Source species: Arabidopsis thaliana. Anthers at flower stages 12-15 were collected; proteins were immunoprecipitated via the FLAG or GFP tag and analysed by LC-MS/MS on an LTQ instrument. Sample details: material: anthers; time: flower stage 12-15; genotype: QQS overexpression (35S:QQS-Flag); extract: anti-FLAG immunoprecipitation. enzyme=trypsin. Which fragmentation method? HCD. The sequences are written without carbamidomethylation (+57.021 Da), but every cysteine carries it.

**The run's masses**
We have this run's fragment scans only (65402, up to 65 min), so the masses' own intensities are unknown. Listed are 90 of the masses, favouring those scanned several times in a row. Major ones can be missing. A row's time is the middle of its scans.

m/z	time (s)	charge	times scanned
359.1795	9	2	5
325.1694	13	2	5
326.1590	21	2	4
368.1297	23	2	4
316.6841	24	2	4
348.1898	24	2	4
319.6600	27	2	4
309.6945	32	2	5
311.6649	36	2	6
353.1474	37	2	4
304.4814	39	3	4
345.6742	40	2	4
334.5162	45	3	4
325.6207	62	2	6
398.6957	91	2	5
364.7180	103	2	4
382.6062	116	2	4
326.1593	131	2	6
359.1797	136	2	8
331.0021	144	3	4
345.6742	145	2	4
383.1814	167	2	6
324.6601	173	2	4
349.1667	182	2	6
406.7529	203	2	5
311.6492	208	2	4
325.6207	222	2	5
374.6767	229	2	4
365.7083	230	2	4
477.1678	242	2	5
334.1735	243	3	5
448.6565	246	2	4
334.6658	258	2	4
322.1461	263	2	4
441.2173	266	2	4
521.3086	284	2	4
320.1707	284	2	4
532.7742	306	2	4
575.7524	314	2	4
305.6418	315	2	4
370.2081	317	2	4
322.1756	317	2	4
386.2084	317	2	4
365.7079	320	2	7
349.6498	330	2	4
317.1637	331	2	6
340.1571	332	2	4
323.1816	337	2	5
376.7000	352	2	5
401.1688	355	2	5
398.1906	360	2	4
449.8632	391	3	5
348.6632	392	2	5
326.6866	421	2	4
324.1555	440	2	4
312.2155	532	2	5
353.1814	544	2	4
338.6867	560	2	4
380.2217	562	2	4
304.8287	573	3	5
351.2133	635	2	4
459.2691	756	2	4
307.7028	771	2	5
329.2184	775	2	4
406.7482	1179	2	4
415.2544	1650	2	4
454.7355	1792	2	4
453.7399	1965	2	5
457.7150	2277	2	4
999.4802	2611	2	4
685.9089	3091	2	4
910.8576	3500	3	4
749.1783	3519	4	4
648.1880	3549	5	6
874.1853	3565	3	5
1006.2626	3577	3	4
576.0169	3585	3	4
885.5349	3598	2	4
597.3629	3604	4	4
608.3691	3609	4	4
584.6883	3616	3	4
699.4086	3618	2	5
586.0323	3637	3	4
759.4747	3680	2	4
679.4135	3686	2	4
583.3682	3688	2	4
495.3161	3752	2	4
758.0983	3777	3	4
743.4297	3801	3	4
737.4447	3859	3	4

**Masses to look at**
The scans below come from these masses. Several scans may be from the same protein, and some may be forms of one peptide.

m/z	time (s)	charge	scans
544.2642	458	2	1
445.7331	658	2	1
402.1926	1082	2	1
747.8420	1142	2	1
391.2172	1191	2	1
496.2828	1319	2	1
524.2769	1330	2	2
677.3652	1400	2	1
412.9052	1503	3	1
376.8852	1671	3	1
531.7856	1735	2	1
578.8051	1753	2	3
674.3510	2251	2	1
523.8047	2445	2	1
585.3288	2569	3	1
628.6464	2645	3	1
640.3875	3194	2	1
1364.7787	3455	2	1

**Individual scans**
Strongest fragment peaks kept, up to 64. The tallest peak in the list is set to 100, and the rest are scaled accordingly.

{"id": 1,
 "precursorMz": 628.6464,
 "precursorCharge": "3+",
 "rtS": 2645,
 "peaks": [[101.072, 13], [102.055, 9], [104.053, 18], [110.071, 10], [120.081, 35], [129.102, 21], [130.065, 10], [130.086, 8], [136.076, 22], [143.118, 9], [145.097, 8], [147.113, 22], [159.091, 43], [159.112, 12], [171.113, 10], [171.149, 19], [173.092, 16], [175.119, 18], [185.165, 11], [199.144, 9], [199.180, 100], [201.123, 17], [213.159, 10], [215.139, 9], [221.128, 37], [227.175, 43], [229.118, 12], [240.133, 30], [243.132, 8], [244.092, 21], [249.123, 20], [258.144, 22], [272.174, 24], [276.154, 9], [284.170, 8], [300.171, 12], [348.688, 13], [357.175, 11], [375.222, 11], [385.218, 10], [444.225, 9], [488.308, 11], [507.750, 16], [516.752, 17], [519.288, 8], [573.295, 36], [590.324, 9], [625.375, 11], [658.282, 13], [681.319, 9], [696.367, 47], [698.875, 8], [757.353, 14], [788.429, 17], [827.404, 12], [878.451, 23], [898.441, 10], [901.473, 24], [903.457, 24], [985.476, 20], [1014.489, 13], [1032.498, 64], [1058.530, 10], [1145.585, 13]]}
Fragment ions: y1 +K (147.113), y2 +H (284.170), y3 +T (385.218), y6 +PVD (696.367), y6++ (348.688), y7 +M (827.404), y8 +A (898.441), y9 +S (985.476), b3 +GSI (258.144), b4 +W (444.225), y1-H2O (129.102), y1-NH3 (130.086), b3-H2O (240.133), int IDQ (357.175), immonium Q (101.072), immonium M (104.053), immonium H (110.071), immonium W (159.091)
Sequence: GSIWIDQVSAMPVDTHK (confidence 99%)

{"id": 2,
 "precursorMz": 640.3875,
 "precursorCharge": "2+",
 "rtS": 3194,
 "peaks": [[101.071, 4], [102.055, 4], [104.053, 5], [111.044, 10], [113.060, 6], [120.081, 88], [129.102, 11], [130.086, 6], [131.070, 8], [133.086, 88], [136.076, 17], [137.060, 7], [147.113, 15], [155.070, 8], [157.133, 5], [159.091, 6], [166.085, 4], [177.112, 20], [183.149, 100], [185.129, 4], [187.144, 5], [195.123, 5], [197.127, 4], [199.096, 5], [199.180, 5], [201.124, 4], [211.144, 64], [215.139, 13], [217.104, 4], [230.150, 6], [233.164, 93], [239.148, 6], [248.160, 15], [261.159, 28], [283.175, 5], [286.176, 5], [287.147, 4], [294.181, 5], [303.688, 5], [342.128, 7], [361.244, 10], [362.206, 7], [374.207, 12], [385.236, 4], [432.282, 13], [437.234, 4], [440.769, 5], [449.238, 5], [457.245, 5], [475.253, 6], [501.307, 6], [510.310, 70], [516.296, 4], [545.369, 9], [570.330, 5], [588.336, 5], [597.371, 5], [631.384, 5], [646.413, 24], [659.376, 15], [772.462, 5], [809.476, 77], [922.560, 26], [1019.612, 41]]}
Fragment ions: y1 +K (147.113), y2 +T (248.160), y3 +L (361.244), y4 +A (432.282), y5 +L (545.369), y6 +T (646.413), y7 +Y (809.476), y8 +L (922.560), y9 +P (1019.612), y9++ (510.310), b2 +LF (261.159), y1-H2O (129.102), y1-NH3 (130.086), y2-H2O (230.150), y9-H2O++ (501.307), a2 (233.164), parent-H2O++ (631.384), int LA-CO (157.133), int PL-CO (183.149), int LA (185.129), int TL-CO (187.144), int TL-H2O (197.127), int PL (211.144), int TL (215.139), int TLA (286.176), int PLY (374.207), int YTLA (449.238), int PLYT (475.253), int PLYTL (588.336), int PLYTLA (659.376), immonium F (120.081), immonium Y (136.076)
Sequence: LFPLYTLALTK (confidence 99%)

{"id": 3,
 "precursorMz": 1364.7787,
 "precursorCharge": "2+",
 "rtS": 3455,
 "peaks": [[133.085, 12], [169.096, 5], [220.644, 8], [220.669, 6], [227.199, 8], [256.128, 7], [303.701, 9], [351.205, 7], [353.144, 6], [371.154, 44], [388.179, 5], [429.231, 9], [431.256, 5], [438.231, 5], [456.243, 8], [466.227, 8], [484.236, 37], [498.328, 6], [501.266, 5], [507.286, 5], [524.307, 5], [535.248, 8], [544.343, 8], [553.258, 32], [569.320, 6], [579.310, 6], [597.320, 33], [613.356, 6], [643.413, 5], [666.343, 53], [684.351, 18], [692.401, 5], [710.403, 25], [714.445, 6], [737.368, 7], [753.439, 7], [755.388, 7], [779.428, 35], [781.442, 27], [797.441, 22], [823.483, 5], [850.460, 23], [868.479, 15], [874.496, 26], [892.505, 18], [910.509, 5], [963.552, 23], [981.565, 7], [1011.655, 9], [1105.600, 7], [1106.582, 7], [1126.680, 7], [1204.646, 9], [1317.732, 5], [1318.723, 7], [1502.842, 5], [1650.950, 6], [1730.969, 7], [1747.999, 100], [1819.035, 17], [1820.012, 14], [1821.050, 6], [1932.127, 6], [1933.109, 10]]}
Fragment ions: y4 (431.256), y5 +I (544.343), y6 +V (643.413), y7 +A (714.445), y10 +LAL (1011.655), y11 +D (1126.680), y16 (1650.950), y17 +P (1747.999), y17++ (874.496), y18 +A (1819.035), y19 +L (1932.127), b5 (456.243), b7 +DL (684.351), b8 +I (797.441), b9 +L (910.509), b10 +A (981.565), y17-NH3 (1730.969), b4-H2O (351.205), b5-H2O (438.231), b6-H2O (553.258), b7-H2O (666.343), b8-H2O (779.428), b9-H2O (892.505), b10-H2O (963.552), int PA (169.096), int PAS (256.128), int PASD (371.154), int SDLI (429.231), int PASDL (484.236), int PASDLI (597.320)
Sequence: SLPASDLILAPPVNVDDLALAVINAVK (confidence 90%)

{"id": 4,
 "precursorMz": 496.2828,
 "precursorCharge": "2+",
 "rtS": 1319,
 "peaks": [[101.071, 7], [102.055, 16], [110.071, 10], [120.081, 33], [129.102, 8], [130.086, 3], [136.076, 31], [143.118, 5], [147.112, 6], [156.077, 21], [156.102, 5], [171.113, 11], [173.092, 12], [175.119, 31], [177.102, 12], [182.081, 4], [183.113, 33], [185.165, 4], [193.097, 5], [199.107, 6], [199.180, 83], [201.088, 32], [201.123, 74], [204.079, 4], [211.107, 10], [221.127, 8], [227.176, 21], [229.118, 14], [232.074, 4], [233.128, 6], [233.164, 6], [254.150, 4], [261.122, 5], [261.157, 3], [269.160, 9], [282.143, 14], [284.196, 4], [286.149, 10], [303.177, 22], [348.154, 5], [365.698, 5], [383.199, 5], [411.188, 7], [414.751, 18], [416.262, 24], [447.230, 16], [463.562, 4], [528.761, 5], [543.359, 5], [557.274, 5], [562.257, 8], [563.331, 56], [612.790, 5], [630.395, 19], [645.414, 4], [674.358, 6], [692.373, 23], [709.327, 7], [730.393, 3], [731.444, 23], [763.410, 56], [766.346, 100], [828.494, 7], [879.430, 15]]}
Fragment ions: y1 +R (175.119), y5 (543.359), y6 +S (630.395), y7 +T (731.444), y8 +P (828.494), y8++ (414.751), b2 +YP (261.122), a2 (233.128), immonium Y (136.076)
Sequence: YPTSGVVLR (confidence 85%)

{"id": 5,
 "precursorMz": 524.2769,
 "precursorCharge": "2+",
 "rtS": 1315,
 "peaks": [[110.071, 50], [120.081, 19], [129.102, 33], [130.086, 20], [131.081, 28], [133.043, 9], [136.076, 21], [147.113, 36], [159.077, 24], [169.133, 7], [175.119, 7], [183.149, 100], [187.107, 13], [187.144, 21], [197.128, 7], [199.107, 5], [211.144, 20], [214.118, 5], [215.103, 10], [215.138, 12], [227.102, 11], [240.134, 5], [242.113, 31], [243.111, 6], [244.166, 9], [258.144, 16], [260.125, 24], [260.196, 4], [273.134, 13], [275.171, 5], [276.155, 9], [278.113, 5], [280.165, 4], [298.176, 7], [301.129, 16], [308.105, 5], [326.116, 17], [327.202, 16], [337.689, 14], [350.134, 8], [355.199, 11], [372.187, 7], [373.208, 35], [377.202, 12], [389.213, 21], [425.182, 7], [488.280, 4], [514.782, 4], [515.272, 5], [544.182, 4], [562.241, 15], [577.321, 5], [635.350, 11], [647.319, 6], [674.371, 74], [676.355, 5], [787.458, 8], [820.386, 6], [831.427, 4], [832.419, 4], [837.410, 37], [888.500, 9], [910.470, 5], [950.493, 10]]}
Fragment ions: y1 +K (147.113), y2 +Q (275.171), y3 +N (389.213), y4 +V (488.280), y5 +F (635.350), y7 +SD (837.410), y8 +I (950.493), b2 +PI (211.144), b3 +S (298.176), y1-H2O (129.102), y1-NH3 (130.086), y2-NH3 (258.144), y3-NH3 (372.187), y7-NH3 (820.386), b3-H2O (280.165), a2 (183.149), parent-H2O++ (515.272), int SDF (350.134), immonium F (120.081)
Sequence: PISDFVNQK (confidence 99%)

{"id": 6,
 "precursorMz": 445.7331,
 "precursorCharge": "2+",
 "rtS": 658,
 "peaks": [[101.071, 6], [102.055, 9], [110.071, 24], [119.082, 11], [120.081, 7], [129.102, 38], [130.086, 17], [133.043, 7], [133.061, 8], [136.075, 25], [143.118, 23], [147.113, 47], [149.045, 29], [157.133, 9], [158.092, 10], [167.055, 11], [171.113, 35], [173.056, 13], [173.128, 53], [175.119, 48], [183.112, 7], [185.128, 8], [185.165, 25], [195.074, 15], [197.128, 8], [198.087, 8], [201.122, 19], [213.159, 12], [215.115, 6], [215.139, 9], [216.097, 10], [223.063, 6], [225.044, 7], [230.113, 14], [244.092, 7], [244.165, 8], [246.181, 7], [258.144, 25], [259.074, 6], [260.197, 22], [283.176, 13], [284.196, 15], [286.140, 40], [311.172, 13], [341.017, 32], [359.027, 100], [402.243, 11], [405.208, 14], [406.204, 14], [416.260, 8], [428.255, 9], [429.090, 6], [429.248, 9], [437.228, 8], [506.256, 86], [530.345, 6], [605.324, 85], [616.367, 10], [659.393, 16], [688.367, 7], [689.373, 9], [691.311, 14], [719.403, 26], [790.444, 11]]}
Fragment ions: y1 +R (175.119), y3 +TE (405.208), y4 +T (506.256), y5 +V (605.324), b2 +DG (173.056), b3 +L (286.140), y1-NH3 (158.092), a3 (258.144), immonium E (102.055)
Sequence: DGLVTTER (confidence 98%)

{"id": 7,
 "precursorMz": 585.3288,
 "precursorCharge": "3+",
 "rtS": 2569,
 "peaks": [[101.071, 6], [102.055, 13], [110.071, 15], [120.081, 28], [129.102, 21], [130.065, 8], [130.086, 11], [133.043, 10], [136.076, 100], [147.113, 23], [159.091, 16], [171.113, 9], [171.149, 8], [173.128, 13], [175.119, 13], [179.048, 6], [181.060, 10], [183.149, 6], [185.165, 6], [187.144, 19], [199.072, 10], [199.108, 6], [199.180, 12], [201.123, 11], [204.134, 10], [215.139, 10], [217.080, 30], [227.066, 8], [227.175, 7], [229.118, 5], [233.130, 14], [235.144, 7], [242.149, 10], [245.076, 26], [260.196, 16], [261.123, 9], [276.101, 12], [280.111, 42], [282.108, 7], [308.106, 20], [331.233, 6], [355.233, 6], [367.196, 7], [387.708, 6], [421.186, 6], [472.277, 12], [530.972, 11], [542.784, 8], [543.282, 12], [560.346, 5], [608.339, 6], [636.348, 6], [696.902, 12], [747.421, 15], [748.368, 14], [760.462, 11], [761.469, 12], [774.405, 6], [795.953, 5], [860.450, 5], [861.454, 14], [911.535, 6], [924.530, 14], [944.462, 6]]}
Fragment ions: y1 +K (147.113), y2 +G (204.134), y3 +Y (367.196), y13++ (696.902), y14++ +T (747.421), y15++ +P (795.953), y15+++ (530.972), b2 +YP (261.123), y1-H2O (129.102), y1-NH3 (130.086), a2 (233.130), immonium F (120.081), immonium Y (136.076)
Sequence: YPTSGVVLRPGFIYGK (confidence 90%)

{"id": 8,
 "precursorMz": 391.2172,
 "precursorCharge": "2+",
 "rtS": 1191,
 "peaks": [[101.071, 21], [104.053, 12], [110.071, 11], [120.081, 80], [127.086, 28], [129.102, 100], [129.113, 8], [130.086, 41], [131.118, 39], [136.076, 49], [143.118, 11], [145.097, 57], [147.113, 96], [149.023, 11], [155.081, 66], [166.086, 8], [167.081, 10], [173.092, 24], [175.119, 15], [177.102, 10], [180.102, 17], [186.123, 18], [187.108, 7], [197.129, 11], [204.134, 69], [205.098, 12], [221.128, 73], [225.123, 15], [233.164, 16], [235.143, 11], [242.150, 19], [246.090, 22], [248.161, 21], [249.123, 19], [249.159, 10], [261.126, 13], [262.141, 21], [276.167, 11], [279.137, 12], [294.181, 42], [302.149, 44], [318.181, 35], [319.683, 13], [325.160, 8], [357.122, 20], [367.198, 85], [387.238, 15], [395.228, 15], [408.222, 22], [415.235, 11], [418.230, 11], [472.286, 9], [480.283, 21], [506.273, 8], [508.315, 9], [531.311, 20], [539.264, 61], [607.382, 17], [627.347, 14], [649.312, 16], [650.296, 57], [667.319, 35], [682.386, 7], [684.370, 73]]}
Compared with scan 7, the neutral mass is about 972.54 Da lighter. Recurring here: scan 7's y1, y2 and y3.
Fragment ions: y1 +K (147.113), y2 +G (204.134), y3 +Y (367.198), y4 +I (480.283), y5 +F (627.347), y6 +G (684.370), b2 +PG (155.081), b3 +F (302.149), b4 +I (415.235), y1-H2O (129.102), y1-NH3 (130.086), y2-H2O (186.123), y2-NH3 (187.108), a2 (127.086), a4 (387.238), int GFI (318.181), immonium F (120.081), immonium Y (136.076)
Sequence: PGFIYGK (confidence 99%)

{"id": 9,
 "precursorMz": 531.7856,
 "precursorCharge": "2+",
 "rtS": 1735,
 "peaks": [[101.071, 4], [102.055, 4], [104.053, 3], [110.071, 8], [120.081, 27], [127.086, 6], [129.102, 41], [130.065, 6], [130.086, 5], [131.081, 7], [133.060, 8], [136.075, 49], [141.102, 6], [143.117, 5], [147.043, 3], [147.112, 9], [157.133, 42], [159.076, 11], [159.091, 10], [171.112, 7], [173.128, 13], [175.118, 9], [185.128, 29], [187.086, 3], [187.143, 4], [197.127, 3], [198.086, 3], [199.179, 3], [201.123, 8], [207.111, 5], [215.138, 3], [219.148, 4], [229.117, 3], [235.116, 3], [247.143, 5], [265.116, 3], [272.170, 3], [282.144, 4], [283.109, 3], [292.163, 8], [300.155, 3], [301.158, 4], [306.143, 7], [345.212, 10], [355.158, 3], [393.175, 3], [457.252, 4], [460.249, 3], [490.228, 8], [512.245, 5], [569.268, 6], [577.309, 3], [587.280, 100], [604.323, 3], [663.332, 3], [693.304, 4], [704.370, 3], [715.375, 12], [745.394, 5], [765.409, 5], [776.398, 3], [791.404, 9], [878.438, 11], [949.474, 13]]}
Fragment ions: y1 +K (147.112), y7 (704.370), y8 +S (791.404), b2 +SA (159.076), y1-H2O (129.102), y1-NH3 (130.086), y2-NH3 (201.123), a2 (131.081), immonium M (104.053)
Sequence: SALSNMVAAAK (confidence 90%)

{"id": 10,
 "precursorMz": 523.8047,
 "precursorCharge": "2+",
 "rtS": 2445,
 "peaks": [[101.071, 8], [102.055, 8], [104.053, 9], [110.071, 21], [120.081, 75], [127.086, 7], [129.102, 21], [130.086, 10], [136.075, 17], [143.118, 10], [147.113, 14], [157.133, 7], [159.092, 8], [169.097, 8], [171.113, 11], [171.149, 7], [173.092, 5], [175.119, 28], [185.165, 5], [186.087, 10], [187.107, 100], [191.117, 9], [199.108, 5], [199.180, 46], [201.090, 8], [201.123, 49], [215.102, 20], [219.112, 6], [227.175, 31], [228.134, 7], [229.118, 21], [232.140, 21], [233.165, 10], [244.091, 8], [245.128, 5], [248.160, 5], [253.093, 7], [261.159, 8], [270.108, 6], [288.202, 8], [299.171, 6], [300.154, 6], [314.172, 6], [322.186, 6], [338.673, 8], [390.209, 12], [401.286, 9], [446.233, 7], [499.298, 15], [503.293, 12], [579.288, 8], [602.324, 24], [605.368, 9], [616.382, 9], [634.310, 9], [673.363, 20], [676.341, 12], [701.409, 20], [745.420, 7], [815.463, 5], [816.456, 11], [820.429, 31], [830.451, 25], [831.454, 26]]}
Fragment ions: y1 +R (175.119), y2 +G (232.140), y4 +VD (446.233), y6 +GV (602.324), y7 +A (673.363), y8 +F (820.429), b2 +LL (227.175), b8 (815.463), a2 (199.180), int AGV (228.134), int VVD (314.172), immonium F (120.081)
Sequence: LLFAGVVDGR (confidence 99%)

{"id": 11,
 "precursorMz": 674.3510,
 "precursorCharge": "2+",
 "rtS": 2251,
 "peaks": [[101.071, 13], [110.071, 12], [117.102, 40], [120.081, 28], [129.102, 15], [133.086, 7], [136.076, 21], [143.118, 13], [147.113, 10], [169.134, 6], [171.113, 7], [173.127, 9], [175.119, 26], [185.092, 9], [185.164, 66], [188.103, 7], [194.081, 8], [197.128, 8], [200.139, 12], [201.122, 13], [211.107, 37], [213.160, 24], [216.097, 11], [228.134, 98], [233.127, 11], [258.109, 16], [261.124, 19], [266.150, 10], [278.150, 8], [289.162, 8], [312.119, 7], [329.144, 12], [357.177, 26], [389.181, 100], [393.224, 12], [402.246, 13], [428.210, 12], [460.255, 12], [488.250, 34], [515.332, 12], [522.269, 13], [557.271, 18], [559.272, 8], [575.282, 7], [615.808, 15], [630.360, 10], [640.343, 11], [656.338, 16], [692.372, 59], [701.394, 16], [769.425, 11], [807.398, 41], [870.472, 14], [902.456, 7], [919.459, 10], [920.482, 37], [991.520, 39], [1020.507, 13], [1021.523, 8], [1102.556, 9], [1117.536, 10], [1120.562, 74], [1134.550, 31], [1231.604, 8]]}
Fragment ions: y1 +R (175.119), y3 +FA (393.224), y4 +E (522.269), y6 +GI (692.372), y7 +D (807.398), y8 +I (920.482), y9 +A (991.520), y10 +E (1120.562), b2 +VQ (228.134), b3 +E (357.177), b4 +A (428.210), y11-NH3 (1231.604), y11-H2O++ (615.808), b2-NH3 (211.107), a2 (200.139), int GI-CO (143.118), int GI (171.113), int QE (258.109), int QEA (329.144), immonium Q (101.071), immonium F (120.081)
Sequence: VQEAIDGIEFAR (confidence 50%) / VQEALDGIEFAR (confidence 50%)

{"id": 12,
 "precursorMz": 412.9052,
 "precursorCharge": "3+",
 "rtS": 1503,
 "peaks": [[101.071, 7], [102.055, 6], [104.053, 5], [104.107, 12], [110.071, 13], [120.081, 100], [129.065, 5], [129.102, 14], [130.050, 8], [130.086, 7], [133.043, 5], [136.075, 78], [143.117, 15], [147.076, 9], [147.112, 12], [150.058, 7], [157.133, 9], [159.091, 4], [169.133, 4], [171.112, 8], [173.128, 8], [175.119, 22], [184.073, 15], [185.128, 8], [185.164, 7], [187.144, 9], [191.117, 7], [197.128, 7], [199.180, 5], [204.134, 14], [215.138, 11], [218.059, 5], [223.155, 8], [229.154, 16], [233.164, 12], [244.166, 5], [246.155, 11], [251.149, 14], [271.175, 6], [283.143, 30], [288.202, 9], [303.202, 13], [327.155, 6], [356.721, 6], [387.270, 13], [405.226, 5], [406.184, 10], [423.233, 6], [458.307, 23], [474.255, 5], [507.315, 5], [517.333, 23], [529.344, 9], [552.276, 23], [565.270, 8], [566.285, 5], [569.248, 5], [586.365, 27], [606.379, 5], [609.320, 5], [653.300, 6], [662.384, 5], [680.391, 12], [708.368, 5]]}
Fragment ions: y1 +R (175.119), y2 +L (288.202), y3 +V (387.270), y4 +A (458.307), y5 +A (529.344), y6 +G (586.365), b2 +HI (251.149), b4 +TA (423.233), b5 +E (552.276), b7 +VG (708.368), y2-NH3 (271.175), b4-H2O (405.226), a2 (223.155), immonium E (102.055), immonium H (110.071)
Sequence: HITAEVGAAVLR (confidence 99%)

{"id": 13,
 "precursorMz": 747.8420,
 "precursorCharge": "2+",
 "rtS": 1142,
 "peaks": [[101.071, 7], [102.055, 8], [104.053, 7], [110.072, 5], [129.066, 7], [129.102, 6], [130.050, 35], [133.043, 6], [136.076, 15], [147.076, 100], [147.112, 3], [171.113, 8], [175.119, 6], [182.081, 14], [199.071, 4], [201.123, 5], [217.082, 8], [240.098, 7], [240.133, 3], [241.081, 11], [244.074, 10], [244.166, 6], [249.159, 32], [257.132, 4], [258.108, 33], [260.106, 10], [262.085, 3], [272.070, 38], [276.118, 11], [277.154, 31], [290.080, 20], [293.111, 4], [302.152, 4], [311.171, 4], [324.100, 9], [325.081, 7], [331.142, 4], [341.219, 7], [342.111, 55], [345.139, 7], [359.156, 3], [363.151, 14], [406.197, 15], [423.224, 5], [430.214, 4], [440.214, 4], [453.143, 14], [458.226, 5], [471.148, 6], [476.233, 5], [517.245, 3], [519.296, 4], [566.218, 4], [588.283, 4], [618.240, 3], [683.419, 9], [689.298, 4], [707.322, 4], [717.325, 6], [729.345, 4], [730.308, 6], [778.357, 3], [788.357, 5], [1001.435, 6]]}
Fragment ions: y1 +Q (147.076), y2 +E (276.118), y3 +S (363.151), y4 +L (476.233), y7 +SGS (707.322), y8 +A (778.357), b2 +VA (171.113), b3 +M (302.152), b4 +Q (430.214), b5 +S (517.245), b6 +A (588.283), b7 +E (717.325), b8 +A (788.357), y1-H2O (129.066), y1-NH3 (130.050), y2-H2O (258.108), y3-H2O (345.139), y4-H2O (458.226), y7-H2O (689.298), b11-H2O (1001.435), int AMQ (331.142), int SAEA (359.156), immonium Q (101.071), immonium E (102.055), immonium M (104.053)
Sequence: VAMQSAEASGSLSEQ (confidence 99%)

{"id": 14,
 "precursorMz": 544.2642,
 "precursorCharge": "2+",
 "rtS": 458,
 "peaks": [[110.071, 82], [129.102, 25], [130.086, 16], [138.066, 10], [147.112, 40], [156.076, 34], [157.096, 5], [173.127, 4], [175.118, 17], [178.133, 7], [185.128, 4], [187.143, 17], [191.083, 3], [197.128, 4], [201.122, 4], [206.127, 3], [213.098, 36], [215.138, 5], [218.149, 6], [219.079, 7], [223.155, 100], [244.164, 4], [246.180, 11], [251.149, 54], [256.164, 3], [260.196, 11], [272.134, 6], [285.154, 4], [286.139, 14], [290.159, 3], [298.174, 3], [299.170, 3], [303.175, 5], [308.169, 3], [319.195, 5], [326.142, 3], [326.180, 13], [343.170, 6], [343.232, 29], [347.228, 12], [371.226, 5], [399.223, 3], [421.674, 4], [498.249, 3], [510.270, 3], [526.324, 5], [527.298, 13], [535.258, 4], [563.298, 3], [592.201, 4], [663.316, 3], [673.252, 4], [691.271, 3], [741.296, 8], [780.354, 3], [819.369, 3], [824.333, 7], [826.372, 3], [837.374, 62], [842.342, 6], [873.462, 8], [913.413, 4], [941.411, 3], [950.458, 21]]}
Fragment ions: y1 +K (147.112), y2 +V (246.180), y3 +T (347.228), y5 +TD (563.298), y7 +GC (780.354), y8 +G (837.374), y9 +I (950.458), b2 +HI (251.149), b3 +G (308.169), b7 (741.296), b8 +T (842.342), b8++ (421.674), b9 +V (941.411), y1-H2O (129.102), y1-NH3 (130.086), y8-H2O (819.369), b3-H2O (290.159), b8-H2O (824.333), a2 (223.155), a9 (913.413), parent-H2O++ (535.258), int TV-CO (173.127), int TV (201.122), immonium H (110.071)
Sequence: HIGGCTDTVK (confidence 99%)

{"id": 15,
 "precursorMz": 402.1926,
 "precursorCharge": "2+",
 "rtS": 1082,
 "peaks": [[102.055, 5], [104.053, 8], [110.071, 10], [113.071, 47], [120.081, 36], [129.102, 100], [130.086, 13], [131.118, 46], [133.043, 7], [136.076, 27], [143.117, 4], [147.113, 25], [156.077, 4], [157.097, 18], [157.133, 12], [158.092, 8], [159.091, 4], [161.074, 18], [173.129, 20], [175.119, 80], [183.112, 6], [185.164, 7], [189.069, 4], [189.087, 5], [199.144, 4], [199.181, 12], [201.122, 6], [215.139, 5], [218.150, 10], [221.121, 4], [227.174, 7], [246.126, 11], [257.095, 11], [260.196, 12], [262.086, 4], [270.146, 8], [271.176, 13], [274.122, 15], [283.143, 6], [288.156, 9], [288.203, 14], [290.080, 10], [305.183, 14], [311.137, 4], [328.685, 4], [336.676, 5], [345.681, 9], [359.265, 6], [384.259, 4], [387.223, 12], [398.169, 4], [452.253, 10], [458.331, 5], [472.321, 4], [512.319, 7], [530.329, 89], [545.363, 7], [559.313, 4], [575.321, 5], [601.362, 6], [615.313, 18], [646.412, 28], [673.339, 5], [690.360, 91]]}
Fragment ions: y1 +K (147.113), y2 +A (218.150), y3 +S (305.183), y4 +F (452.253), y5 +Y (615.313), b2 +GM (189.069), y1-H2O (129.102), y1-NH3 (130.086), y2-NH3 (201.122), y3-NH3 (288.156), a2 (161.074), immonium M (104.053), immonium F (120.081), immonium Y (136.076)
Sequence: GMYFSAK (confidence 98%)

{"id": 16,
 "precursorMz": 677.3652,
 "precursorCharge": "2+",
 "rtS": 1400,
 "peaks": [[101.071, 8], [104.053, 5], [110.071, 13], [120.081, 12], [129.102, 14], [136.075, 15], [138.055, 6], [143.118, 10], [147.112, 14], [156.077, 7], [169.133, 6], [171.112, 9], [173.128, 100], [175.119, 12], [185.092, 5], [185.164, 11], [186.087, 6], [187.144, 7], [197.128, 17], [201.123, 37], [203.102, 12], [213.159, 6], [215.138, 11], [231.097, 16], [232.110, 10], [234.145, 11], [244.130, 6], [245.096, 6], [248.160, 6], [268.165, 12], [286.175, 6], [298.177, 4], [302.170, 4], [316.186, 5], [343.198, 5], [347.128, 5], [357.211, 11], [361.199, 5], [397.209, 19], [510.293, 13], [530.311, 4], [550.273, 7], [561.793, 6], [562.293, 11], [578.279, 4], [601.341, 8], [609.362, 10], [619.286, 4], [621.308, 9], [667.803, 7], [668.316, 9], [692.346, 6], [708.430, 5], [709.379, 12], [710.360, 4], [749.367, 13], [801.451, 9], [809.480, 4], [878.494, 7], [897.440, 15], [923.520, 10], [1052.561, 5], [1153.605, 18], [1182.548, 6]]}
Fragment ions: y1 +K (147.112), y2 +S (234.145), y3 +Y (397.209), y4 +I (510.293), y5 +V (609.362), y6 +V (708.430), y7 +T (809.480), y8 +N (923.520), y9 +E (1052.561), y10 +T (1153.605), b2 +TV (201.123), b3 +T (302.170), y1-H2O (129.102), a2 (173.128), immonium Y (136.075)
Sequence: TVTENTVVIYSK (confidence 99%)

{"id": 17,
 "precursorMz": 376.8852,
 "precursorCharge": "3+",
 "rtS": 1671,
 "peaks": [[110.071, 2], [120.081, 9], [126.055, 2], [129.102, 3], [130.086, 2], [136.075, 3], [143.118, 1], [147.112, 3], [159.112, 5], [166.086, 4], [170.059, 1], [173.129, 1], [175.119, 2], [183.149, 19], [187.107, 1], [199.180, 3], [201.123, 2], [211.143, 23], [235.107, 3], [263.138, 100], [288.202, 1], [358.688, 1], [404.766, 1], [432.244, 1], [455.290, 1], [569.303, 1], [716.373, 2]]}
Fragment ions: y1 +K (147.112), y4 +EGV (432.244), y5 +H (569.303), y6 +F (716.373), y6++ (358.688), y1-H2O (129.102), y1-NH3 (130.086), a2 (199.180), immonium H (110.071), immonium F (120.081)
Sequence: LLSVFHEGVK (confidence 90%)

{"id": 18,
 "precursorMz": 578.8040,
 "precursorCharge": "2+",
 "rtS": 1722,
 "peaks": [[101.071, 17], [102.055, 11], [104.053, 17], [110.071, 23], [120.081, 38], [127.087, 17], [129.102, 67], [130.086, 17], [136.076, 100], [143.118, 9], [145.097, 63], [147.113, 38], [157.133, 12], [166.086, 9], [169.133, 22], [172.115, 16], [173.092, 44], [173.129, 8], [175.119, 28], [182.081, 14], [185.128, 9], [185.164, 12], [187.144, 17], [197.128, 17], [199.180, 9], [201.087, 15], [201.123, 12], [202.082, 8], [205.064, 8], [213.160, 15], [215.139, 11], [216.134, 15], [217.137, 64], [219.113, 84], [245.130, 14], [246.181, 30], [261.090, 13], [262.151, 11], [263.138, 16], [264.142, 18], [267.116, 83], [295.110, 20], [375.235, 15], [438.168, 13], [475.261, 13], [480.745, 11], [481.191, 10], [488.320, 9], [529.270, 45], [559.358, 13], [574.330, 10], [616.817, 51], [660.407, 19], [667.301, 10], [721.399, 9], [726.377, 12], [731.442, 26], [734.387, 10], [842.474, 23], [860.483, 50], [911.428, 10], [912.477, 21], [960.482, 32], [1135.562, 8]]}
Fragment ions: y1 +K (147.113), y2 +V (246.181), y6 (726.377), y8 +SV (912.477), b2 +MI (245.130), b8 (911.428), y1-H2O (129.102), y1-NH3 (130.086), a2 (217.137), immonium M (104.053), immonium H (110.071)
Sequence: MISVHDLDVK (confidence 75%) / VPPEVMESIR (confidence 10%)

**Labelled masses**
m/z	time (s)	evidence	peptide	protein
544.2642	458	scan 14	HIGGCTDTVK	GRXC5
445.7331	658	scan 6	DGLVTTER	NAD-ME2
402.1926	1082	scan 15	GMYFSAK	NAD-ME2
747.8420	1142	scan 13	VAMQSAEASGSLSEQ	At4g08520
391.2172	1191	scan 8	PGFIYGK	At1g32220
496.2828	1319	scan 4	YPTSGVVLR	At1g32220
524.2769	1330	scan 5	PISDFVNQK	NAD-ME2
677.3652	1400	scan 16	TVTENTVVIYSK	GRXC5
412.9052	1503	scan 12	HITAEVGAAVLR	NAD-ME2
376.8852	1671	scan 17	LLSVFHEGVK	MS3
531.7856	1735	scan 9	SALSNMVAAAK	MS3
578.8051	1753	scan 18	MISVHDLDVK (uncertain)	SEC24C, if the peptide is right
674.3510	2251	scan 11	VQEAIDGIEFAR (I or L uncertain)	ASD1 (or a close relative)
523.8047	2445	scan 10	LLFAGVVDGR	MS3
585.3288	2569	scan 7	YPTSGVVLRPGFIYGK	At1g32220
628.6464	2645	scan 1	GSIWIDQVSAMPVDTHK	ASD1
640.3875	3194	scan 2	LFPLYTLALTK	SEC24C
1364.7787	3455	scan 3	SLPASDLILAPPVNVDDLALAVINAVK	At1g32220

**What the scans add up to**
- Scans 1 and 11: 2 peptides of Alpha-L-arabinofuranosidase 1 (ASD1, Q9SG80). These scans cover residues 227-243 and 347-358 of its 678 residues. 1 of the peptides could also come from a close relative.
- Scans 3, 4, 7 and 8: 4 peptides of Uncharacterized protein At1g32220, chloroplastic (At1g32220, Q9FVR6). These scans cover residues 200-215 and 248-274 of its 296 residues.
- Scans 5, 6, 12 and 15: 4 peptides of NAD-dependent malic enzyme 2, mitochondrial (NAD-ME2, Q8L7K9). These scans cover residues 156-162, 324-332, 374-381 and 549-560 of its 607 residues.
- Scans 9, 10 and 17: 3 peptides of 5-methyltetrahydropteroyltriglutamate--homocysteine methyltransferase 3, chloroplastic (MS3, Q0WNZ5). These scans cover residues 335-344, 727-736 and 793-803 of its 812 residues.
- Scans 14 and 16: 2 peptides of Glutaredoxin-C5, chloroplastic (GRXC5, Q8GWS0). These scans cover residues 76-87 and 144-153 of its 174 residues.